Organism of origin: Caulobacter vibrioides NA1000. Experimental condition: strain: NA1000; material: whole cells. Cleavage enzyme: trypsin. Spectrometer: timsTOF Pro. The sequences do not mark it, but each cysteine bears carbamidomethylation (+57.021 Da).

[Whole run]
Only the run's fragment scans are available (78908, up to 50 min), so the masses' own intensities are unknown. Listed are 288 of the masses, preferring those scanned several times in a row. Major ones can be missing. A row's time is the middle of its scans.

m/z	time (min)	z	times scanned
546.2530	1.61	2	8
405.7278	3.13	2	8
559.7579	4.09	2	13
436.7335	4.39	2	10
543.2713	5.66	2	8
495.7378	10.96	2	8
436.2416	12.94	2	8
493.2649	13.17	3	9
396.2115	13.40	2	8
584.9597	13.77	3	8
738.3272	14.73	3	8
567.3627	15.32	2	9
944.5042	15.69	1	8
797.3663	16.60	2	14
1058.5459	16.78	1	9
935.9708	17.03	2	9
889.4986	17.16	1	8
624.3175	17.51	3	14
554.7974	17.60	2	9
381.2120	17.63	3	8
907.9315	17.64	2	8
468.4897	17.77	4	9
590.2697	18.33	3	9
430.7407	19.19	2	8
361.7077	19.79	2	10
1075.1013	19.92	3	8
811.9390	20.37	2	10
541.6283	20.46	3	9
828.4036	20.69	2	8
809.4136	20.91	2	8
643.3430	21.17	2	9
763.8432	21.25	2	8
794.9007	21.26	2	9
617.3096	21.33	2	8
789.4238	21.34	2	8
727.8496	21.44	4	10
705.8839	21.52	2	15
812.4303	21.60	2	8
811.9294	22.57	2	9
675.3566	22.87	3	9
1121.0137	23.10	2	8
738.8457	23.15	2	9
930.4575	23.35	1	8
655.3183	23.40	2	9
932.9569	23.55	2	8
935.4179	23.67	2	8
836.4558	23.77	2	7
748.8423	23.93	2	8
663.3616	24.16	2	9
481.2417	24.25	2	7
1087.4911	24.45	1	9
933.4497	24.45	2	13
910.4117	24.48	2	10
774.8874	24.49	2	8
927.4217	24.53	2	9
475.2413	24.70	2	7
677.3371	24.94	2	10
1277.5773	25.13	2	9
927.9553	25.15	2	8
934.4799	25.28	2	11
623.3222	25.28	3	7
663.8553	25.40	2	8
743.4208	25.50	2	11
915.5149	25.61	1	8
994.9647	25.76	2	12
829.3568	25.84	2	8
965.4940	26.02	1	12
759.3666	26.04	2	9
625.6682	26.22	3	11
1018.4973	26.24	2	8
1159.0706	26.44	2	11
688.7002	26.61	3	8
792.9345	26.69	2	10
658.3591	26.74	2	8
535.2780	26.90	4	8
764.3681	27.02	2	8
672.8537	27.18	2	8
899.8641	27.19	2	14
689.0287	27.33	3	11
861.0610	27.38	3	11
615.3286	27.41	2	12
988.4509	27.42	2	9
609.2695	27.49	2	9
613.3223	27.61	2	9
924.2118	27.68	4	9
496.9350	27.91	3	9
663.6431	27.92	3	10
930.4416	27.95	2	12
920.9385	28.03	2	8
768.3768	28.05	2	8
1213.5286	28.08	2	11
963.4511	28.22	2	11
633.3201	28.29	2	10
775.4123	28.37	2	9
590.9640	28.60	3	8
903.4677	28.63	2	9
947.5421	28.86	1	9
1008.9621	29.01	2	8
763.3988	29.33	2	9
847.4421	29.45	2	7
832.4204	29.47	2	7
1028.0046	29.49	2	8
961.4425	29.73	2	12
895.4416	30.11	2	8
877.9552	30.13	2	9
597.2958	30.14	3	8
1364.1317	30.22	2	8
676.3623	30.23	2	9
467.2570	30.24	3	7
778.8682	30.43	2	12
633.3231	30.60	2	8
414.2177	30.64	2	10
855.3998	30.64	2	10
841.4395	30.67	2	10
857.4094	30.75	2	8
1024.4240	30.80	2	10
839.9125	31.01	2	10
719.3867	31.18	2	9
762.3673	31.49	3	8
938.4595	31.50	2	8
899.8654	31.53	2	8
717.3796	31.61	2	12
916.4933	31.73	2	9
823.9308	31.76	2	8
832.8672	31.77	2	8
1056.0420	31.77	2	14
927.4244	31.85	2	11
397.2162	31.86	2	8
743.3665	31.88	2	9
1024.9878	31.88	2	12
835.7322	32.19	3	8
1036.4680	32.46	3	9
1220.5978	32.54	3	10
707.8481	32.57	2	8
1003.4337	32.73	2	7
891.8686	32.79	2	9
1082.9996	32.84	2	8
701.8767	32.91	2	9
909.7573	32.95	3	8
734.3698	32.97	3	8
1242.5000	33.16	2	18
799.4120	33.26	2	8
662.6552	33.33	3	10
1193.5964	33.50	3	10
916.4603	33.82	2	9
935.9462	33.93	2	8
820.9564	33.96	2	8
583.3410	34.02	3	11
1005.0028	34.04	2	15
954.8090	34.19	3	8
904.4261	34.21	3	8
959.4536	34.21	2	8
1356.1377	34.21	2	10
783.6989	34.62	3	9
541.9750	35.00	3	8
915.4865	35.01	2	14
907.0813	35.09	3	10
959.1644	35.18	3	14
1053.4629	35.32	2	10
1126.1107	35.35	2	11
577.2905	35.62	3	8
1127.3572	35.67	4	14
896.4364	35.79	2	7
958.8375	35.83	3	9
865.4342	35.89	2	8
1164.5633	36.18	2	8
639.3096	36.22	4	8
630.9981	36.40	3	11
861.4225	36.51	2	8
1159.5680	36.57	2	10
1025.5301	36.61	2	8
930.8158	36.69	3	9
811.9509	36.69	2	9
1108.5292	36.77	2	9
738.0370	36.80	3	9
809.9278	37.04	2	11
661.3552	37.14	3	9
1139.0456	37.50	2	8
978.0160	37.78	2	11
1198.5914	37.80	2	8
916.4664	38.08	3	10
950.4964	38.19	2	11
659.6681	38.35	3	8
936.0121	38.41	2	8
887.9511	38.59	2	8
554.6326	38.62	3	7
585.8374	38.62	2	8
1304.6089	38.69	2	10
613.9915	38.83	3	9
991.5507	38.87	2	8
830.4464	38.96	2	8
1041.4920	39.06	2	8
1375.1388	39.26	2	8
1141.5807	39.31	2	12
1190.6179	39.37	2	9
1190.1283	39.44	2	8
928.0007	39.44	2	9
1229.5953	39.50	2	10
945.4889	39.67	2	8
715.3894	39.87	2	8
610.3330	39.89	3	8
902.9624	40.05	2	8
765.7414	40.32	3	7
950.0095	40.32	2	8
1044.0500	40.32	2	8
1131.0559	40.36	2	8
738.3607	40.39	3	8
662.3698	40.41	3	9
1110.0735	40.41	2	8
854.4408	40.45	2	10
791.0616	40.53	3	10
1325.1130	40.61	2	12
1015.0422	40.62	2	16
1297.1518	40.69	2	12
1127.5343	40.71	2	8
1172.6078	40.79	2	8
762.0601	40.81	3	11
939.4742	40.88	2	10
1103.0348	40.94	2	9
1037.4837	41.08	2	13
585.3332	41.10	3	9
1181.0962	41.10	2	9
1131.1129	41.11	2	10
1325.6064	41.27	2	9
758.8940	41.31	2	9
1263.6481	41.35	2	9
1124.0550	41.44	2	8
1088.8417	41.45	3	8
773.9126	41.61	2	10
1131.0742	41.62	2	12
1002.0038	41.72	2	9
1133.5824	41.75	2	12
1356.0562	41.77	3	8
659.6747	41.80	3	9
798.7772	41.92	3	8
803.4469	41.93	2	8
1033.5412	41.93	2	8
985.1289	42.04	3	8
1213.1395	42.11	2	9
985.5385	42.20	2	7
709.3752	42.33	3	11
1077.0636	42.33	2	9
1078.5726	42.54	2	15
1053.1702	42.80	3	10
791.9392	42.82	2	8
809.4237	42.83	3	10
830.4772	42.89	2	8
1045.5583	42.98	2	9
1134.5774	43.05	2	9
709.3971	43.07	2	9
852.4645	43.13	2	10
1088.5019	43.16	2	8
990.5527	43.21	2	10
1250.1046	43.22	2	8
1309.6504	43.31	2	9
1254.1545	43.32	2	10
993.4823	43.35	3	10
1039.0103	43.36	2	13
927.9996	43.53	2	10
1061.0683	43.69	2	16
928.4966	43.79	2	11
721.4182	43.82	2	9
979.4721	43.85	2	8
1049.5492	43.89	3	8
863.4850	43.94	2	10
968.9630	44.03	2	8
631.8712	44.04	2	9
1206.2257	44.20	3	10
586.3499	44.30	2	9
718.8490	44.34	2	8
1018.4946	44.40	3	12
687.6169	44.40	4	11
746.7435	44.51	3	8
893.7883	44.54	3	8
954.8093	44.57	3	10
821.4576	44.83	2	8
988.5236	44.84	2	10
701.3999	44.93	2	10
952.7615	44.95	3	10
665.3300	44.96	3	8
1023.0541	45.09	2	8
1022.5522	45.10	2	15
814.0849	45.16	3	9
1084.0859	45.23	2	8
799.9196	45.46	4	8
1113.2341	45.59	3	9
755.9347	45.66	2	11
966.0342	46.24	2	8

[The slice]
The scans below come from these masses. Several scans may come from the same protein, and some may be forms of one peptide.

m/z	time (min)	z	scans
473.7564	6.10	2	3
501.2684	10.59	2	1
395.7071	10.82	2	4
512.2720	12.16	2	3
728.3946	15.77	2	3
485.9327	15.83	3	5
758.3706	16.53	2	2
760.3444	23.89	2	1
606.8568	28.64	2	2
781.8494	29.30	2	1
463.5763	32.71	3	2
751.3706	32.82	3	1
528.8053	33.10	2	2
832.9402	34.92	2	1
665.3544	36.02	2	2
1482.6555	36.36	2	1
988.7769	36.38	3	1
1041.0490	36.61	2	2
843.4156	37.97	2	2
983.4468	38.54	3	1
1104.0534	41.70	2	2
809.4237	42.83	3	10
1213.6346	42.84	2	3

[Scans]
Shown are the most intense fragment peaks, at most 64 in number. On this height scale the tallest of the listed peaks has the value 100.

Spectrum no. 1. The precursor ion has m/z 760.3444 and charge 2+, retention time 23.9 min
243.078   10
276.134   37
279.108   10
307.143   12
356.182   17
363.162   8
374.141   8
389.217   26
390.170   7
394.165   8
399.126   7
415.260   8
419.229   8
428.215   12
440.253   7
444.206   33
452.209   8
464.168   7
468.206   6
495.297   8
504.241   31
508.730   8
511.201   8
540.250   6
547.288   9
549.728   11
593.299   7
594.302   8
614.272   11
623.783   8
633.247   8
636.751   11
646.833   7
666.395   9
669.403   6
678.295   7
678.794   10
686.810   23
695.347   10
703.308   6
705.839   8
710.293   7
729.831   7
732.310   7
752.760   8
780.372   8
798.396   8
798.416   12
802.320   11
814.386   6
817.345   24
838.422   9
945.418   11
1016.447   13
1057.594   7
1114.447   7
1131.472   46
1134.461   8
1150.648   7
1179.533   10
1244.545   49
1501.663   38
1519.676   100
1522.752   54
First choice: FQIN[Deamidated]AQNCVHCK - secure
Peaks accounted for: b2 at 276.134, y2 at 307.143, b3 at 389.217, int QIN[Deamidated]A at 428.215, y3 at 444.206, b4 at 504.241, y8++ at 508.730, y10-NH3++ at 614.272, b11-H2O++ at 678.295, b11-H2O++ isotope at 678.794, y11++ at 686.810, y5 at 703.308, y6 at 817.345, y7 at 945.418, y8 at 1016.447, y9-NH3 at 1114.447, y9 at 1131.472, y10 at 1244.545, parent at 1519.676

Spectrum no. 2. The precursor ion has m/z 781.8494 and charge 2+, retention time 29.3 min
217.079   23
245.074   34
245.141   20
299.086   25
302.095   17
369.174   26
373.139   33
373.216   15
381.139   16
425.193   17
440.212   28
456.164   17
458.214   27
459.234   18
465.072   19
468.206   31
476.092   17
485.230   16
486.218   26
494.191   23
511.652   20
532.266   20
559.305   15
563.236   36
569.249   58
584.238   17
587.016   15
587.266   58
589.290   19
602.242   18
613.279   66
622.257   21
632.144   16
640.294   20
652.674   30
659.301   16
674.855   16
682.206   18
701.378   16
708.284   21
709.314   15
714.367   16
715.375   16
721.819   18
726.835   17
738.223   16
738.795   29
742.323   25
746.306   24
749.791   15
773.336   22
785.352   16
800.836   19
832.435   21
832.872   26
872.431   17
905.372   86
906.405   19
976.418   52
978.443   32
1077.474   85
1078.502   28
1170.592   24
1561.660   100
First choice: AGDELTAYQ[Deamidated]TSYDK - probable
Peaks accounted for: int GDE at 302.095, b4 at 373.139, b5-H2O at 468.206, b5 at 486.218, b6-H2O at 569.249, b6 at 587.266, y5 at 613.279, b7-H2O at 640.294, y12-NH3++ at 709.314, y6 at 742.323, parent-NH3++ at 773.336, y7 at 905.372, y8 at 976.418, y9 at 1077.474

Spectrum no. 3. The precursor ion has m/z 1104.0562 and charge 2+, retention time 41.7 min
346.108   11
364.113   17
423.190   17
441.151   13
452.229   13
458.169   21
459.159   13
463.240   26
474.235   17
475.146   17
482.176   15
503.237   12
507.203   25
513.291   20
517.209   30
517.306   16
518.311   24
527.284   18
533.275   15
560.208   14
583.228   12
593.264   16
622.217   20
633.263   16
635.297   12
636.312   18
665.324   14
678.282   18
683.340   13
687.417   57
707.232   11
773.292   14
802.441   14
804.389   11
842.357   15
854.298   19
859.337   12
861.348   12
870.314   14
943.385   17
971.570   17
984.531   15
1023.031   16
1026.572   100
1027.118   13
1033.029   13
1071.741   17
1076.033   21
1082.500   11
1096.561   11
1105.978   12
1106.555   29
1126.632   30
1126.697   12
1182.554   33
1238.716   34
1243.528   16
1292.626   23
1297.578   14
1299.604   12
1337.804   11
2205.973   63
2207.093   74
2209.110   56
First choice: ESM[Oxidation]EYDVVIVGGGPAGLSAAIR - probable
Peaks accounted for: b3-H2O at 346.108, b3 at 364.113, b4-H2O at 475.146, int EYDV at 507.203, y5 at 517.306, y7 at 687.417, b7 at 870.314, y12 at 1026.572, y14 at 1238.716, y15 at 1337.804, parent at 2207.093

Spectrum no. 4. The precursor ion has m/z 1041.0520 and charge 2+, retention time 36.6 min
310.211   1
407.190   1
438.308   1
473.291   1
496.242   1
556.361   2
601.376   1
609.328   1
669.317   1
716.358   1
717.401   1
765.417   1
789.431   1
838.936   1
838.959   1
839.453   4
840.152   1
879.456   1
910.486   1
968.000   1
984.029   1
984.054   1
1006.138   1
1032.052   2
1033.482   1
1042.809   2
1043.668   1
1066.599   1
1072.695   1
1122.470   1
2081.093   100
First choice: DYKPIVYPKPDGVISFDK - probable
Peaks accounted for: b3 at 407.190, y4 at 496.242, y5 at 609.328, y7 at 765.417, y14++ at 789.431, b7 at 879.456, b16++ at 910.486, b17++ at 968.000, parent-H2O++ at 1032.052, parent at 2081.093

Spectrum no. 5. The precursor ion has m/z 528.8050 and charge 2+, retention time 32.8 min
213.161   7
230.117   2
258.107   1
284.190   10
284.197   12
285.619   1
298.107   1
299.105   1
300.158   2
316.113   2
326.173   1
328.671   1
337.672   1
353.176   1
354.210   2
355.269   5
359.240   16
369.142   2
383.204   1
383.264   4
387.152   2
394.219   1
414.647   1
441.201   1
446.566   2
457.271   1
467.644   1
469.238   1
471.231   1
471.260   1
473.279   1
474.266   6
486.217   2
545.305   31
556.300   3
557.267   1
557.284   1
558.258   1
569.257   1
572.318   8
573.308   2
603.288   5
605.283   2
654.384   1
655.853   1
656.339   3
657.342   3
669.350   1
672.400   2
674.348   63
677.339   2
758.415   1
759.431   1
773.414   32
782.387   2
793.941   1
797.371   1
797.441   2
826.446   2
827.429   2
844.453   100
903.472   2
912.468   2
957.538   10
First choice: VLAVEADALR - secure
Peaks accounted for: b2 at 213.161, int ADA at 258.107, b3 at 284.197, int AVE at 300.158, int EAD at 316.113, y6-H2O++ at 328.671, a4 at 355.269, y3 at 359.240, b4 at 383.264, int EADA at 387.152, y4 at 474.266, y5 at 545.305, y6-H2O at 656.339, y6 at 674.348, y7 at 773.414, y8-H2O at 826.446, y8-NH3 at 827.429, y8 at 844.453, y9 at 957.538

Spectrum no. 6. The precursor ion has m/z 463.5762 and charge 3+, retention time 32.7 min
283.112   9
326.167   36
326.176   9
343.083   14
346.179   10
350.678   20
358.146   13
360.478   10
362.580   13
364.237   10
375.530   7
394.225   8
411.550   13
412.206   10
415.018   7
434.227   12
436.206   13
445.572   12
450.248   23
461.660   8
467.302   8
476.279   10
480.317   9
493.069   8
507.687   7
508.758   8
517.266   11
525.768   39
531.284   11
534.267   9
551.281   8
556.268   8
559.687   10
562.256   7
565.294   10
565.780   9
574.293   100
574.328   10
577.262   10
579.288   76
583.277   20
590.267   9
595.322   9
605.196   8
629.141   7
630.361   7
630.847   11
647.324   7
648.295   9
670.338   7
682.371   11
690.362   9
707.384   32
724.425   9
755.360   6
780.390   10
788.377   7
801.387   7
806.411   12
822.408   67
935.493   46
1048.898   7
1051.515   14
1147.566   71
First choice: GALPDLDKEGFAR - secure
Peaks accounted for: y4 at 450.248, y9++ at 525.768, y5-NH3 at 562.256, y10-H2O++ at 565.294, y10-NH3++ at 565.780, y10++ at 574.293, y5 at 579.288, y6-NH3 at 690.362, y6 at 707.384, y7 at 822.408, y8 at 935.493, y10 at 1147.566

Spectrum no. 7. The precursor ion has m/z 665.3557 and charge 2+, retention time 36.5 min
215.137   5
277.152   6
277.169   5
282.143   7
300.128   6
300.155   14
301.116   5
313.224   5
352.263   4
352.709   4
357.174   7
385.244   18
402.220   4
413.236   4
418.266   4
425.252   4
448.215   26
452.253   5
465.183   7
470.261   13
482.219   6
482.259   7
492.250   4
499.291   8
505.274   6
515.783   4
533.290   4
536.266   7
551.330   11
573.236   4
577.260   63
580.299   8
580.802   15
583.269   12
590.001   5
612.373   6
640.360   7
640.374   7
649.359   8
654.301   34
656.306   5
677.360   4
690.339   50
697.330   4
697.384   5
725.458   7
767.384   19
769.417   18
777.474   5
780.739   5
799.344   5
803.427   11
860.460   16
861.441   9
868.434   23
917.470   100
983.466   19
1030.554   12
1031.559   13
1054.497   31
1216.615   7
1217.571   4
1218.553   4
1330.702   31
First choice: LGEIGGLIEGDTR - secure
Peaks accounted for: b3-H2O at 282.143, b3 at 300.155, a4 at 385.244, y7++ at 402.220, b4 at 413.236, y4 at 448.215, b5-H2O at 452.253, b5 at 470.261, y10++ at 515.783, y5 at 577.260, y11++ at 580.299, a7 at 612.373, b7 at 640.360, y6 at 690.339, y7 at 803.427, y8 at 860.460, y9 at 917.470, y10 at 1030.554, y10 isotope at 1031.559, y12 at 1216.615
Probable co-eluting peptide: LYADTLATFCR/2 at m/z 665.83, with y3 at 482.219, y4 at 583.269, y5 at 654.301, y6 at 767.384, y7 at 868.434, y8 at 983.466, y9 at 1054.497, y10 at 1217.571

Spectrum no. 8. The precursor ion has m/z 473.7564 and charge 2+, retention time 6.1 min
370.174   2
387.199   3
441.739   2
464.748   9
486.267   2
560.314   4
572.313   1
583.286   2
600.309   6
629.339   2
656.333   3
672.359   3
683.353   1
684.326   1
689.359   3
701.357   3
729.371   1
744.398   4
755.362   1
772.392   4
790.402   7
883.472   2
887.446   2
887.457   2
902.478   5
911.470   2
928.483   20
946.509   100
First choice: RTEVNTAR - secure
Peaks accounted for: b3-NH3 at 370.174, b3 at 387.199, parent-H2O++ at 464.748, b4 at 486.267, y5 at 560.314, a5 at 572.313, b5-NH3 at 583.286, b5 at 600.309, b6-H2O at 683.353, b6-NH3 at 684.326, y6 at 689.359, b6 at 701.357, a7 at 744.398, b7-NH3 at 755.362, b7 at 772.392, y7 at 790.402, parent at 946.509

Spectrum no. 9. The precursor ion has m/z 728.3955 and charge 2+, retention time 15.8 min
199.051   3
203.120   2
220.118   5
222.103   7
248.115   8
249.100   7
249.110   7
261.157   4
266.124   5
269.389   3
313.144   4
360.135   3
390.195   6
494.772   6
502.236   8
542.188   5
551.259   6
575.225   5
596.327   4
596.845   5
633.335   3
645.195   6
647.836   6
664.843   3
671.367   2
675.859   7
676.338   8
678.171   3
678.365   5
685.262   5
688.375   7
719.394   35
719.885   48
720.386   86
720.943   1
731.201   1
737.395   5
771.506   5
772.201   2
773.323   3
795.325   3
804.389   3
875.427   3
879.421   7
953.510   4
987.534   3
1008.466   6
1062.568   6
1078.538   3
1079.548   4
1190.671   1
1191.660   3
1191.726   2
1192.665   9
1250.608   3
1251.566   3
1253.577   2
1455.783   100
First choice: QHPTVRPHLEGGK - probable
Peaks accounted for: b2-H2O at 248.115, b2-NH3 at 249.100, y3 at 261.157, b2 at 266.124, y4 at 390.195, b6 at 719.394, parent-NH3++ at 719.885, y7 at 737.395, b8 at 953.510, y11 at 1190.671, parent at 1455.783

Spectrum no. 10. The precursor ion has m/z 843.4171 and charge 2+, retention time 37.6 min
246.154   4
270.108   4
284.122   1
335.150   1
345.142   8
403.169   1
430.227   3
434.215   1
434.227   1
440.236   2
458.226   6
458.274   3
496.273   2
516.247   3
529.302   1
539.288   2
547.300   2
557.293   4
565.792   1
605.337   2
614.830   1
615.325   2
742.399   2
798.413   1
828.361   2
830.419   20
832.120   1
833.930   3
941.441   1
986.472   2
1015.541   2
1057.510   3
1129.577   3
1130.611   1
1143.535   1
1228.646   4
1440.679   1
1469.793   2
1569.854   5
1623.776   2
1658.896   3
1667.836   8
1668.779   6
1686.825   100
First choice: LSEWLAEDHFPSVR - probable
Peaks accounted for: y4 at 458.274, b4 at 516.247, y5 at 605.337, y6 at 742.399, y8 at 986.472, y9 at 1057.510

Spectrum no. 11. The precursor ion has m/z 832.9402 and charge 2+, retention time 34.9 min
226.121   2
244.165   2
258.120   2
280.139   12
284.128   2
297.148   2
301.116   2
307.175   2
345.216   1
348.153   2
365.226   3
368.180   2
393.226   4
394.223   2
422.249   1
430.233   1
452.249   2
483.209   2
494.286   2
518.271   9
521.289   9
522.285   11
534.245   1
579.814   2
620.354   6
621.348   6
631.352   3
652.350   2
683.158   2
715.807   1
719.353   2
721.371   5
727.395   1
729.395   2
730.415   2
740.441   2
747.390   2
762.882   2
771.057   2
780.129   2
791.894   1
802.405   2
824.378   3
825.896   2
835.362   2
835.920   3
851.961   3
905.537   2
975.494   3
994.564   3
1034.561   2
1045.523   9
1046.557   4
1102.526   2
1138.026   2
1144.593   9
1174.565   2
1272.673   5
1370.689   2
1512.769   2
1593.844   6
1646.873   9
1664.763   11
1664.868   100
First choice: AHALQVAEDVLTQNR - secure
Peaks accounted for: b3 at 280.139, b4 at 393.226, y4 at 518.271, b5 at 521.289, b6 at 620.354, y5 at 631.352, y6 at 730.415, b8-H2O at 802.405, y9 at 1045.523, y10 at 1144.593, y11 at 1272.673, y14 at 1593.844, parent at 1664.868

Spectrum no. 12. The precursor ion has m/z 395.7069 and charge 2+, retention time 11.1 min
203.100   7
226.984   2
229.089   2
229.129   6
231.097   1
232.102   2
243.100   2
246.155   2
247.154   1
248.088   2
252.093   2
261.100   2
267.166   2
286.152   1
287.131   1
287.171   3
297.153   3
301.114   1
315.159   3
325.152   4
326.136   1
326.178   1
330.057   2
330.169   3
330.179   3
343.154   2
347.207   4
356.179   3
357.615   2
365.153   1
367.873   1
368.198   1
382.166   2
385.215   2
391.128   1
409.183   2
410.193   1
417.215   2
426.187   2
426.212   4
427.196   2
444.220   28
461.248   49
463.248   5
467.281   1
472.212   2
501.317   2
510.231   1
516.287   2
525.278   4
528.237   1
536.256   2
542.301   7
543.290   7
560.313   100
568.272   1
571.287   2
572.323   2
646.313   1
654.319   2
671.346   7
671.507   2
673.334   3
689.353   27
Against scan 8, the neutral mass is about 156.10 Da lighter. The peaks in common include scan 8's y5 and y6. Shifted by that mass: scan 8's b3 to 231.097 (b2 here), b4 to 330.169 (b3 here).
First choice: TEVNTAR - secure
Peaks accounted for: a2 at 203.100, y2-NH3 at 229.129, b2 at 231.097, y2 at 246.155, b3 at 330.169, y3-NH3 at 330.179, y3 at 347.207, y4-NH3 at 444.220, y4 at 461.248, b5-NH3 at 528.237, y5-H2O at 542.301, y5-NH3 at 543.290, y5 at 560.313, y6-H2O at 671.346, y6 at 689.353

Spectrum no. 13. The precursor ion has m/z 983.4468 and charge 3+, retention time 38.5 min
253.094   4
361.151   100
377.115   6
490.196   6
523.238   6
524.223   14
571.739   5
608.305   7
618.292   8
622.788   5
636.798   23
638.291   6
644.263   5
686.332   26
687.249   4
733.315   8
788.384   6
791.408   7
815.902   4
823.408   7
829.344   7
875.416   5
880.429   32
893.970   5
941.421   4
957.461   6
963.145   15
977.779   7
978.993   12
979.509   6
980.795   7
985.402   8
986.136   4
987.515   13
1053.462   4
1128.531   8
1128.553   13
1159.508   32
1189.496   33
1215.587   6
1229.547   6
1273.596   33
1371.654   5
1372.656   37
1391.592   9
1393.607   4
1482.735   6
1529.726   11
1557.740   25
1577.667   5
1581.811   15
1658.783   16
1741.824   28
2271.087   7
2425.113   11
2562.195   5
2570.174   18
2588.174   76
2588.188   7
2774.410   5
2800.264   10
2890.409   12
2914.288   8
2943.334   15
First choice: TCDIKDPSQNIVWTTPEGGGGPNYPNM - secure
Peaks accounted for: y3 at 361.151, b3 at 377.115, b4 at 490.196, b9++ at 523.238, y4 at 524.223, b10-NH3++ at 571.739, b5 at 618.292, b11++ at 636.798, b12++ at 686.332, b6 at 733.315, b15++ at 880.429, parent-NH3+++ at 977.779, b10 at 1159.508, y12 at 1189.496, b12 at 1371.654, y14 at 1391.592, b13 at 1557.740, y15 at 1577.667, b14 at 1658.783, b15-H2O at 1741.824, b23 at 2425.113, b24-H2O at 2570.174, b24 at 2588.174

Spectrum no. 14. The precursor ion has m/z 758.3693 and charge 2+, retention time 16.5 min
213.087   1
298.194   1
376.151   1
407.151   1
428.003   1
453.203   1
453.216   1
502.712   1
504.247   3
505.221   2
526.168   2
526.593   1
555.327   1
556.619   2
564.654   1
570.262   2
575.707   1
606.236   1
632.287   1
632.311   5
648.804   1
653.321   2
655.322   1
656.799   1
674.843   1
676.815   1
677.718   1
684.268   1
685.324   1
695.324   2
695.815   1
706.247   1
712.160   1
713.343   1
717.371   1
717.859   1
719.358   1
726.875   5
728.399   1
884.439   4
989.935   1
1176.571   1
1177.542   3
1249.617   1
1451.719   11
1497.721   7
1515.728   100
First choice: KPDYQPGM[Oxidation]ELHGK - probable
Peaks accounted for: b4 at 504.247, b5 at 632.311, b11++ at 656.799, b12-NH3++ at 676.815, b12++ at 685.324, y6-NH3 at 713.343, y8 at 884.439

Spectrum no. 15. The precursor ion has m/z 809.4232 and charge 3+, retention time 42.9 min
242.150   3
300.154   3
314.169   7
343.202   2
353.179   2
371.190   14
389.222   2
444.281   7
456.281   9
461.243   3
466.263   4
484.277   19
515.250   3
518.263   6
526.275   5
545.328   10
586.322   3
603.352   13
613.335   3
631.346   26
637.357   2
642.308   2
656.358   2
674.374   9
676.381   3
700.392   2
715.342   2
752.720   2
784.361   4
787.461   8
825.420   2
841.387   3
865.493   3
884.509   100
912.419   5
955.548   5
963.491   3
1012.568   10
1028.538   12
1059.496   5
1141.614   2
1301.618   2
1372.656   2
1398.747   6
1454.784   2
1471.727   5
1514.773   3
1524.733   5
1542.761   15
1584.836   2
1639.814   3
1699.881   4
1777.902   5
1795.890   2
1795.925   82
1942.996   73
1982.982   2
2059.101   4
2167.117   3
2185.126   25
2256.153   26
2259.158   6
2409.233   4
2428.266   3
First choice: GLAELFPNWKEEGAPLETPVTK - secure
Peaks accounted for: b3 at 242.150, int LAE at 314.169, b4-H2O at 353.179, b4 at 371.190, y4 at 444.281, a5 at 456.281, int AELF at 461.243, b5-H2O at 466.263, b5 at 484.277, int PNWK at 526.275, y5 at 545.328, a6 at 603.352, b6-H2O at 613.335, b6 at 631.346, int PLETPV at 637.357, y6-H2O at 656.358, y6 at 674.374, y20+++ at 752.720, int PNWKEE at 784.361, y7 at 787.461, b8-NH3 at 825.420, y8 at 884.509, y9 at 955.548, y17-NH3++ at 963.491, y10 at 1012.568, y11 at 1141.614, y13 at 1398.747, b13 at 1471.727, a14 at 1514.773, b14-H2O at 1524.733, b14 at 1542.761, y14 at 1584.836, b15 at 1639.814, y16-H2O at 1777.902, y16 at 1795.925, y17 at 1942.996, b18 at 1982.982, y19-H2O at 2167.117, y19 at 2185.126, y20 at 2256.153

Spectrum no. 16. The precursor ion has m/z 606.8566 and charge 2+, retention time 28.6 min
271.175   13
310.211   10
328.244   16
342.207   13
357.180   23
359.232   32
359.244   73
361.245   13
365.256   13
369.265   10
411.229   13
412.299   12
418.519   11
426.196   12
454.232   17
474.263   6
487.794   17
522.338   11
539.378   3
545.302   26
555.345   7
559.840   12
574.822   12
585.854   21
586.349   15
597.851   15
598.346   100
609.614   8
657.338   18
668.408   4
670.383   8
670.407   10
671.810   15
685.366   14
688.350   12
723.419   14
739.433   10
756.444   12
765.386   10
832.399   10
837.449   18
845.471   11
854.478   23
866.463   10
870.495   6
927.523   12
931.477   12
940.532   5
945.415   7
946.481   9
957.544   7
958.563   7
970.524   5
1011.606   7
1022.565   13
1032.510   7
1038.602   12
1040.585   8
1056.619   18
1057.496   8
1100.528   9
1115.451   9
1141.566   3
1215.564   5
Compared with scan 5, this peptide measures about 156.10 Da heavier. The peaks in common include that scan's y3, y4, y5 and y9. Shifted by that mass: scan 5's b2 to 369.265 (b3 here), b4 to 539.378 (b5 here).
First choice: RVLAVEADALR - secure
Peaks accounted for: y2-NH3 at 271.175, y3 at 359.244, b3 at 369.265, y4 at 474.263, b5-NH3 at 522.338, b5 at 539.378, y5 at 545.302, parent-H2O++ at 597.851, parent-NH3++ at 598.346, b6 at 668.408, b7 at 739.433, b8-NH3 at 837.449, b8 at 854.478, y9-NH3 at 940.532, y9 at 957.544, b10 at 1038.602, y10 at 1056.619

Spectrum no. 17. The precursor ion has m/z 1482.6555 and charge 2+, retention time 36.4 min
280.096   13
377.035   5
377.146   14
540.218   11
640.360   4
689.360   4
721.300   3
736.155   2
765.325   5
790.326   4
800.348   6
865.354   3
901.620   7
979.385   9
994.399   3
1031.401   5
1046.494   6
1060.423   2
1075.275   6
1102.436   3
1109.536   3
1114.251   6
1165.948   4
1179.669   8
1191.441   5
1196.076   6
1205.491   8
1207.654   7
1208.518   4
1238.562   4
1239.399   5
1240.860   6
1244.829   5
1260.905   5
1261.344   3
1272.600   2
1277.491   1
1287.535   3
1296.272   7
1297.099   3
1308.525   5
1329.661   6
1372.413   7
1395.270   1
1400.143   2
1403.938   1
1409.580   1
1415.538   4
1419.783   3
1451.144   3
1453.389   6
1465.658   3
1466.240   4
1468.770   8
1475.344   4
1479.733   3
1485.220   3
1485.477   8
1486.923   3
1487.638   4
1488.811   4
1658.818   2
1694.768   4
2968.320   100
First choice: TCDIKDPSQNIVWTTPEGGGGPNYPNM[Oxidation] - probable
Peaks accounted for: y2 at 280.096, y3 at 377.146, y4 at 540.218, y8 at 865.354, y10 at 979.385, y12 at 1205.491, b11 at 1272.600, b26++ at 1400.143

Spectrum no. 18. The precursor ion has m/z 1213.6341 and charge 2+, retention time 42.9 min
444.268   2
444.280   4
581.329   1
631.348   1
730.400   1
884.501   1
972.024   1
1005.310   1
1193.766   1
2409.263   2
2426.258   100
Same neutral mass as scan 15, in a different charge state and at about the same time. Recurring here: scan 15's b6, y4 and y8.
First choice: GLAELFPNWKEEGAPLETPVTK - uncertain
Peaks accounted for: y4 at 444.280, b6 at 631.348, y8 at 884.501, parent at 2426.258

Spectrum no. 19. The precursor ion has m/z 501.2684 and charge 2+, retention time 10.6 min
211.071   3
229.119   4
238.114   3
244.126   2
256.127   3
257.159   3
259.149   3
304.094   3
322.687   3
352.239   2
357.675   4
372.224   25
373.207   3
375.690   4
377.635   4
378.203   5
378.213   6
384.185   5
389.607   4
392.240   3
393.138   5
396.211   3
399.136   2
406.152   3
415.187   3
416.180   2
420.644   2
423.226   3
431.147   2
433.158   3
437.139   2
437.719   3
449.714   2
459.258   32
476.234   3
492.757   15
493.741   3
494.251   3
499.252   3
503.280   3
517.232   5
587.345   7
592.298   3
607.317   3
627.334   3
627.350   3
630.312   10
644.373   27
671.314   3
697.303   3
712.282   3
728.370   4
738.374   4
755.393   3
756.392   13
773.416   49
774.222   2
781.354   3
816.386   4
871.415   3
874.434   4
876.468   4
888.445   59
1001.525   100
First choice: LDEGKSPQK - secure
Peaks accounted for: b2 at 229.119, y2-H2O at 257.159, y6++ at 322.687, y3 at 372.224, y7-H2O++ at 378.203, b4 at 415.187, y4 at 459.258, parent-NH3++ at 492.757, y5 at 587.345, y6-NH3 at 627.350, b6 at 630.312, y6 at 644.373, y7-NH3 at 756.392, y7 at 773.416, y8-NH3 at 871.415, y8 at 888.445, parent at 1001.525

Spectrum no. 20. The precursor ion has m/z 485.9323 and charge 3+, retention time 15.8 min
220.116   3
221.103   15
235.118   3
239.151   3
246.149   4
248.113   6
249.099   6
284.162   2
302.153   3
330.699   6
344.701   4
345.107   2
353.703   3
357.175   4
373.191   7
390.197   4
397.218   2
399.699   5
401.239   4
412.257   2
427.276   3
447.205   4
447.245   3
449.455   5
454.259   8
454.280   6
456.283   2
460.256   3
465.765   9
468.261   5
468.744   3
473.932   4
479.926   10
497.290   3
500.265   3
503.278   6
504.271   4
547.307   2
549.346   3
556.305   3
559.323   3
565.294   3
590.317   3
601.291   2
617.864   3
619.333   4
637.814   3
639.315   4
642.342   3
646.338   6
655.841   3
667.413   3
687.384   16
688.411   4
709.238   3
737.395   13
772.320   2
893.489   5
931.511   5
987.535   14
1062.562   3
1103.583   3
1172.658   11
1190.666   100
Same neutral mass as scan 9, at another charge and at about the same time. Shared peaks include scan 9's y4, y7 and y11.
First choice: QHPTVRPHLEGGK - secure
Peaks accounted for: int HP at 235.118, b2-H2O at 248.113, b2-NH3 at 249.099, int LEGG at 357.175, y4 at 390.197, b4-NH3 at 447.205, y8++ at 447.245, b8-H2O++ at 468.261, b8-NH3++ at 468.744, parent-H2O+++ at 479.926, y5 at 503.278, y10++ at 547.307, b12-H2O++ at 646.338, y12-NH3++ at 655.841, y7 at 737.395, y8 at 893.489, y11-H2O at 1172.658, y11 at 1190.666

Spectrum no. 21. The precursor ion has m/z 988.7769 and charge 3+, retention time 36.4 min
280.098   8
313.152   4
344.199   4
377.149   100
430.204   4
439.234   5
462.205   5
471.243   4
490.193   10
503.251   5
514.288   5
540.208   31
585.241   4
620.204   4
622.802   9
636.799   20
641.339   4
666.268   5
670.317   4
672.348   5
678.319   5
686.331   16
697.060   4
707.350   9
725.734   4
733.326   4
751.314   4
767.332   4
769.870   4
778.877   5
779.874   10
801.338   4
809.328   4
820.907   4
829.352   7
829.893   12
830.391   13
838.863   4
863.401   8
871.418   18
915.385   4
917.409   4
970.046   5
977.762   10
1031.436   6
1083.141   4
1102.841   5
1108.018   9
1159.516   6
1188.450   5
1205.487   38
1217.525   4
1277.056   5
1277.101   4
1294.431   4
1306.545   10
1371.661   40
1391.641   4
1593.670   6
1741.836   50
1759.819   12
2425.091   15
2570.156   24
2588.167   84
The same neutral mass as scan 17, in a different charge state and at about the same time. Shared peaks include scan 17's y2, y3, y4 and y12.
First choice: TCDIKDPSQNIVWTTPEGGGGPNYPNM[Oxidation] - probable
Peaks accounted for: y2 at 280.098, y3-CH4SO at 313.152, y3 at 377.149, a4 at 462.205, b4 at 490.193, y4 at 540.208, b11++ at 636.799, b12++ at 686.331, b6 at 733.326, y6 at 751.314, b14++ at 829.893, b14++ isotope at 830.391, b15-H2O++ at 871.418, b8 at 917.409, b10 at 1159.516, y12-NH3 at 1188.450, y12 at 1205.487, y13 at 1306.545, b12 at 1371.661, b26-NH3++ at 1391.641, y15 at 1593.670, b15-H2O at 1741.836, b15 at 1759.819, b23 at 2425.091, b24-H2O at 2570.156, b24 at 2588.167

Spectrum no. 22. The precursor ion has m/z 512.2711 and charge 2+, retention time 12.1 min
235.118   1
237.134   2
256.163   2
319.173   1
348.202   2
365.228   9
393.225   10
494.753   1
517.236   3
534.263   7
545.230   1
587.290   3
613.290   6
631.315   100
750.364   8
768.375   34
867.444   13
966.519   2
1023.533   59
First choice: GVVHPNTGSR - secure
Peaks accounted for: int HP at 235.118, int VH at 237.134, b3 at 256.163, y3 at 319.173, a4 at 365.228, b4 at 393.225, y5-NH3 at 517.236, y5 at 534.263, b6-NH3 at 587.290, y6 at 631.315, y7-H2O at 750.364, y7 at 768.375, y8 at 867.444, y9 at 966.519, parent at 1023.533

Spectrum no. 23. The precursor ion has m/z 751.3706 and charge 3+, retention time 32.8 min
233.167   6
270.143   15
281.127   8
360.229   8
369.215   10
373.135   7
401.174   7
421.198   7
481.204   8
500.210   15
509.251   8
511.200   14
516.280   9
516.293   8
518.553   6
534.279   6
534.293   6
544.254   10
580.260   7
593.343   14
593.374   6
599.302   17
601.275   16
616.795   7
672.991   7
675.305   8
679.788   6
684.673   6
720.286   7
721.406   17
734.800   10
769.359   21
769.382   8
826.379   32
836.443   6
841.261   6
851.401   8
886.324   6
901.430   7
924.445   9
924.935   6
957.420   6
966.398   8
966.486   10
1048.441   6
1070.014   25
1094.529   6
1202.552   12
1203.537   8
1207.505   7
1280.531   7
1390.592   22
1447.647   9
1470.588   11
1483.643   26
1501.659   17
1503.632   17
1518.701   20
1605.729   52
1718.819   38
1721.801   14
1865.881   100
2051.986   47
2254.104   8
First choice: LSSVFLSATN[Deamidated]HEEDQPAHLR - favoured
Peaks accounted for: b3-H2O at 270.143, int VFL at 360.229, b4-H2O at 369.215, int EDQ at 373.135, b5-H2O at 516.280, b5 at 534.293, y6 at 721.406, y7 at 836.443, y15-NH3++ at 851.401, y16-H2O++ at 924.445, y16-NH3++ at 924.935, y19++ at 1070.014, y9 at 1094.529, y12 at 1447.647, y13-NH3 at 1501.659, y13 at 1518.701, y14 at 1605.729, y15 at 1718.819, y16 at 1865.881, y18 at 2051.986

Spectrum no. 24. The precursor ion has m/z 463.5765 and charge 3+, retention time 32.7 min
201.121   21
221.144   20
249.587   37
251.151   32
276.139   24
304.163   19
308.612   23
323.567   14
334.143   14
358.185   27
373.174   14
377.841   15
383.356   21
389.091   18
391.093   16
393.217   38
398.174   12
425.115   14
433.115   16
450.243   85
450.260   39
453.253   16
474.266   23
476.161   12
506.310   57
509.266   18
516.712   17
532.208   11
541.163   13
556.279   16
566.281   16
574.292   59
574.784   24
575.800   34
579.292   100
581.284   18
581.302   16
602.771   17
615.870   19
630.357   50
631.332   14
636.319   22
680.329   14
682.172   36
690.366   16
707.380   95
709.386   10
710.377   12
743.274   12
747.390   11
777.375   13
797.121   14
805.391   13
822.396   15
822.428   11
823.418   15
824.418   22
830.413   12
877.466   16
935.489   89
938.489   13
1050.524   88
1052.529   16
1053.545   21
Same precursor as scan 6 and at about the same time. Recurring here: scan 6's y4, y5, y6, y7, y8 and y10++.
First choice: GALPDLDKEGFAR - secure
Peaks accounted for: y3 at 393.217, y4 at 450.243, y10++ at 574.292, y5 at 579.292, y6-NH3 at 690.366, y6 at 707.380, y7-NH3 at 805.391, y7 at 822.396, y8 at 935.489, y9 at 1050.524

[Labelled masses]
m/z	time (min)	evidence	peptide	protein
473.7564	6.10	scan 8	RTEVNTAR	rpsT
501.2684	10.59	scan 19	LDEGKSPQK	fzeA
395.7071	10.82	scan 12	TEVNTAR	rpsT
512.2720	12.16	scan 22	GVVHPNTGSR	rpsT
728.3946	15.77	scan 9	QHPTVRPHLEGGK	fzeA
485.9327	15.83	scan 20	QHPTVRPHLEGGK	fzeA
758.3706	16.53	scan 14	KPDYQPGM[Oxidation]ELHGK	fzeA
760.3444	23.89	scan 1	FQIN[Deamidated]AQNCVHCK	fzeA
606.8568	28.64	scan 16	RVLAVEADALR	Arabinose-5-phosphate isomerase (A0A0H3CA79)
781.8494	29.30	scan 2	AGDELTAYQ[Deamidated]TSYDK	fzeA
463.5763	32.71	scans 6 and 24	GALPDLDKEGFAR	Uncharacterized protein (A0A0H3C339)
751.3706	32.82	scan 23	LSSVFLSATN[Deamidated]HEEDQPAHLR (uncertain)	fzeA, if the peptide is right
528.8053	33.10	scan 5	VLAVEADALR	Arabinose-5-phosphate isomerase (A0A0H3CA79)
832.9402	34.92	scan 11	AHALQVAEDVLTQNR	Uncharacterized protein (A0A0H3C339)
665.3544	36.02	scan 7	LGEIGGLIEGDTR	Uncharacterized protein (A0A0H3C339)
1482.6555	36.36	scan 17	TCDIKDPSQNIVWTTPEGGGGPNYPNM[Oxidation]	fzeA
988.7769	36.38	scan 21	TCDIKDPSQNIVWTTPEGGGGPNYPNM[Oxidation]	fzeA
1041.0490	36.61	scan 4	DYKPIVYPKPDGVISFDK	fzeA
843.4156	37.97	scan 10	LSEWLAEDHFPSVR	Uncharacterized protein (A0A0H3C339)
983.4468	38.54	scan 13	TCDIKDPSQNIVWTTPEGGGGPNYPNM	fzeA
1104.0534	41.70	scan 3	ESM[Oxidation]EYDVVIVGGGPAGLSAAIR	fzeA
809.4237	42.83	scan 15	GLAELFPNWKEEGAPLETPVTK	fzeA
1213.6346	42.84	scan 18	GLAELFPNWKEEGAPLETPVTK (uncertain)	fzeA, if the peptide is right

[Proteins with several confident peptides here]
- Scans 1, 2, 3, 4, 9, 13, 14, 15, 17, 19, 20 and 21: 9 peptides of Electron transfer flavoprotein-ubiquinone oxidoreductase (fzeA, A0A0H3C7Z9). These scans cover residues 8-29, 66-87, 172-184, 206-214, 287-299, 365-378, 442-459 and 520-558 of its 558 residues. Scans 18 and 23 may belong here too.
- Scans 5 and 16: 2 peptides of Arabinose-5-phosphate isomerase (CCNA_02346, A0A0H3CA79). These scans cover residues 12-22 of its 318 residues.
- Scans 6, 7, 10, 11 and 24: 4 peptides of Uncharacterized protein (CCNA_00236, A0A0H3C339). These scans cover residues 28-42, 181-193, 314-327 and 481-493 of its 565 residues.
- Scans 8, 12 and 22: 3 peptides of Small ribosomal subunit protein bS20 (rpsT, B8GWW4). These scans cover residues 17-24 and 65-74 of its 91 residues.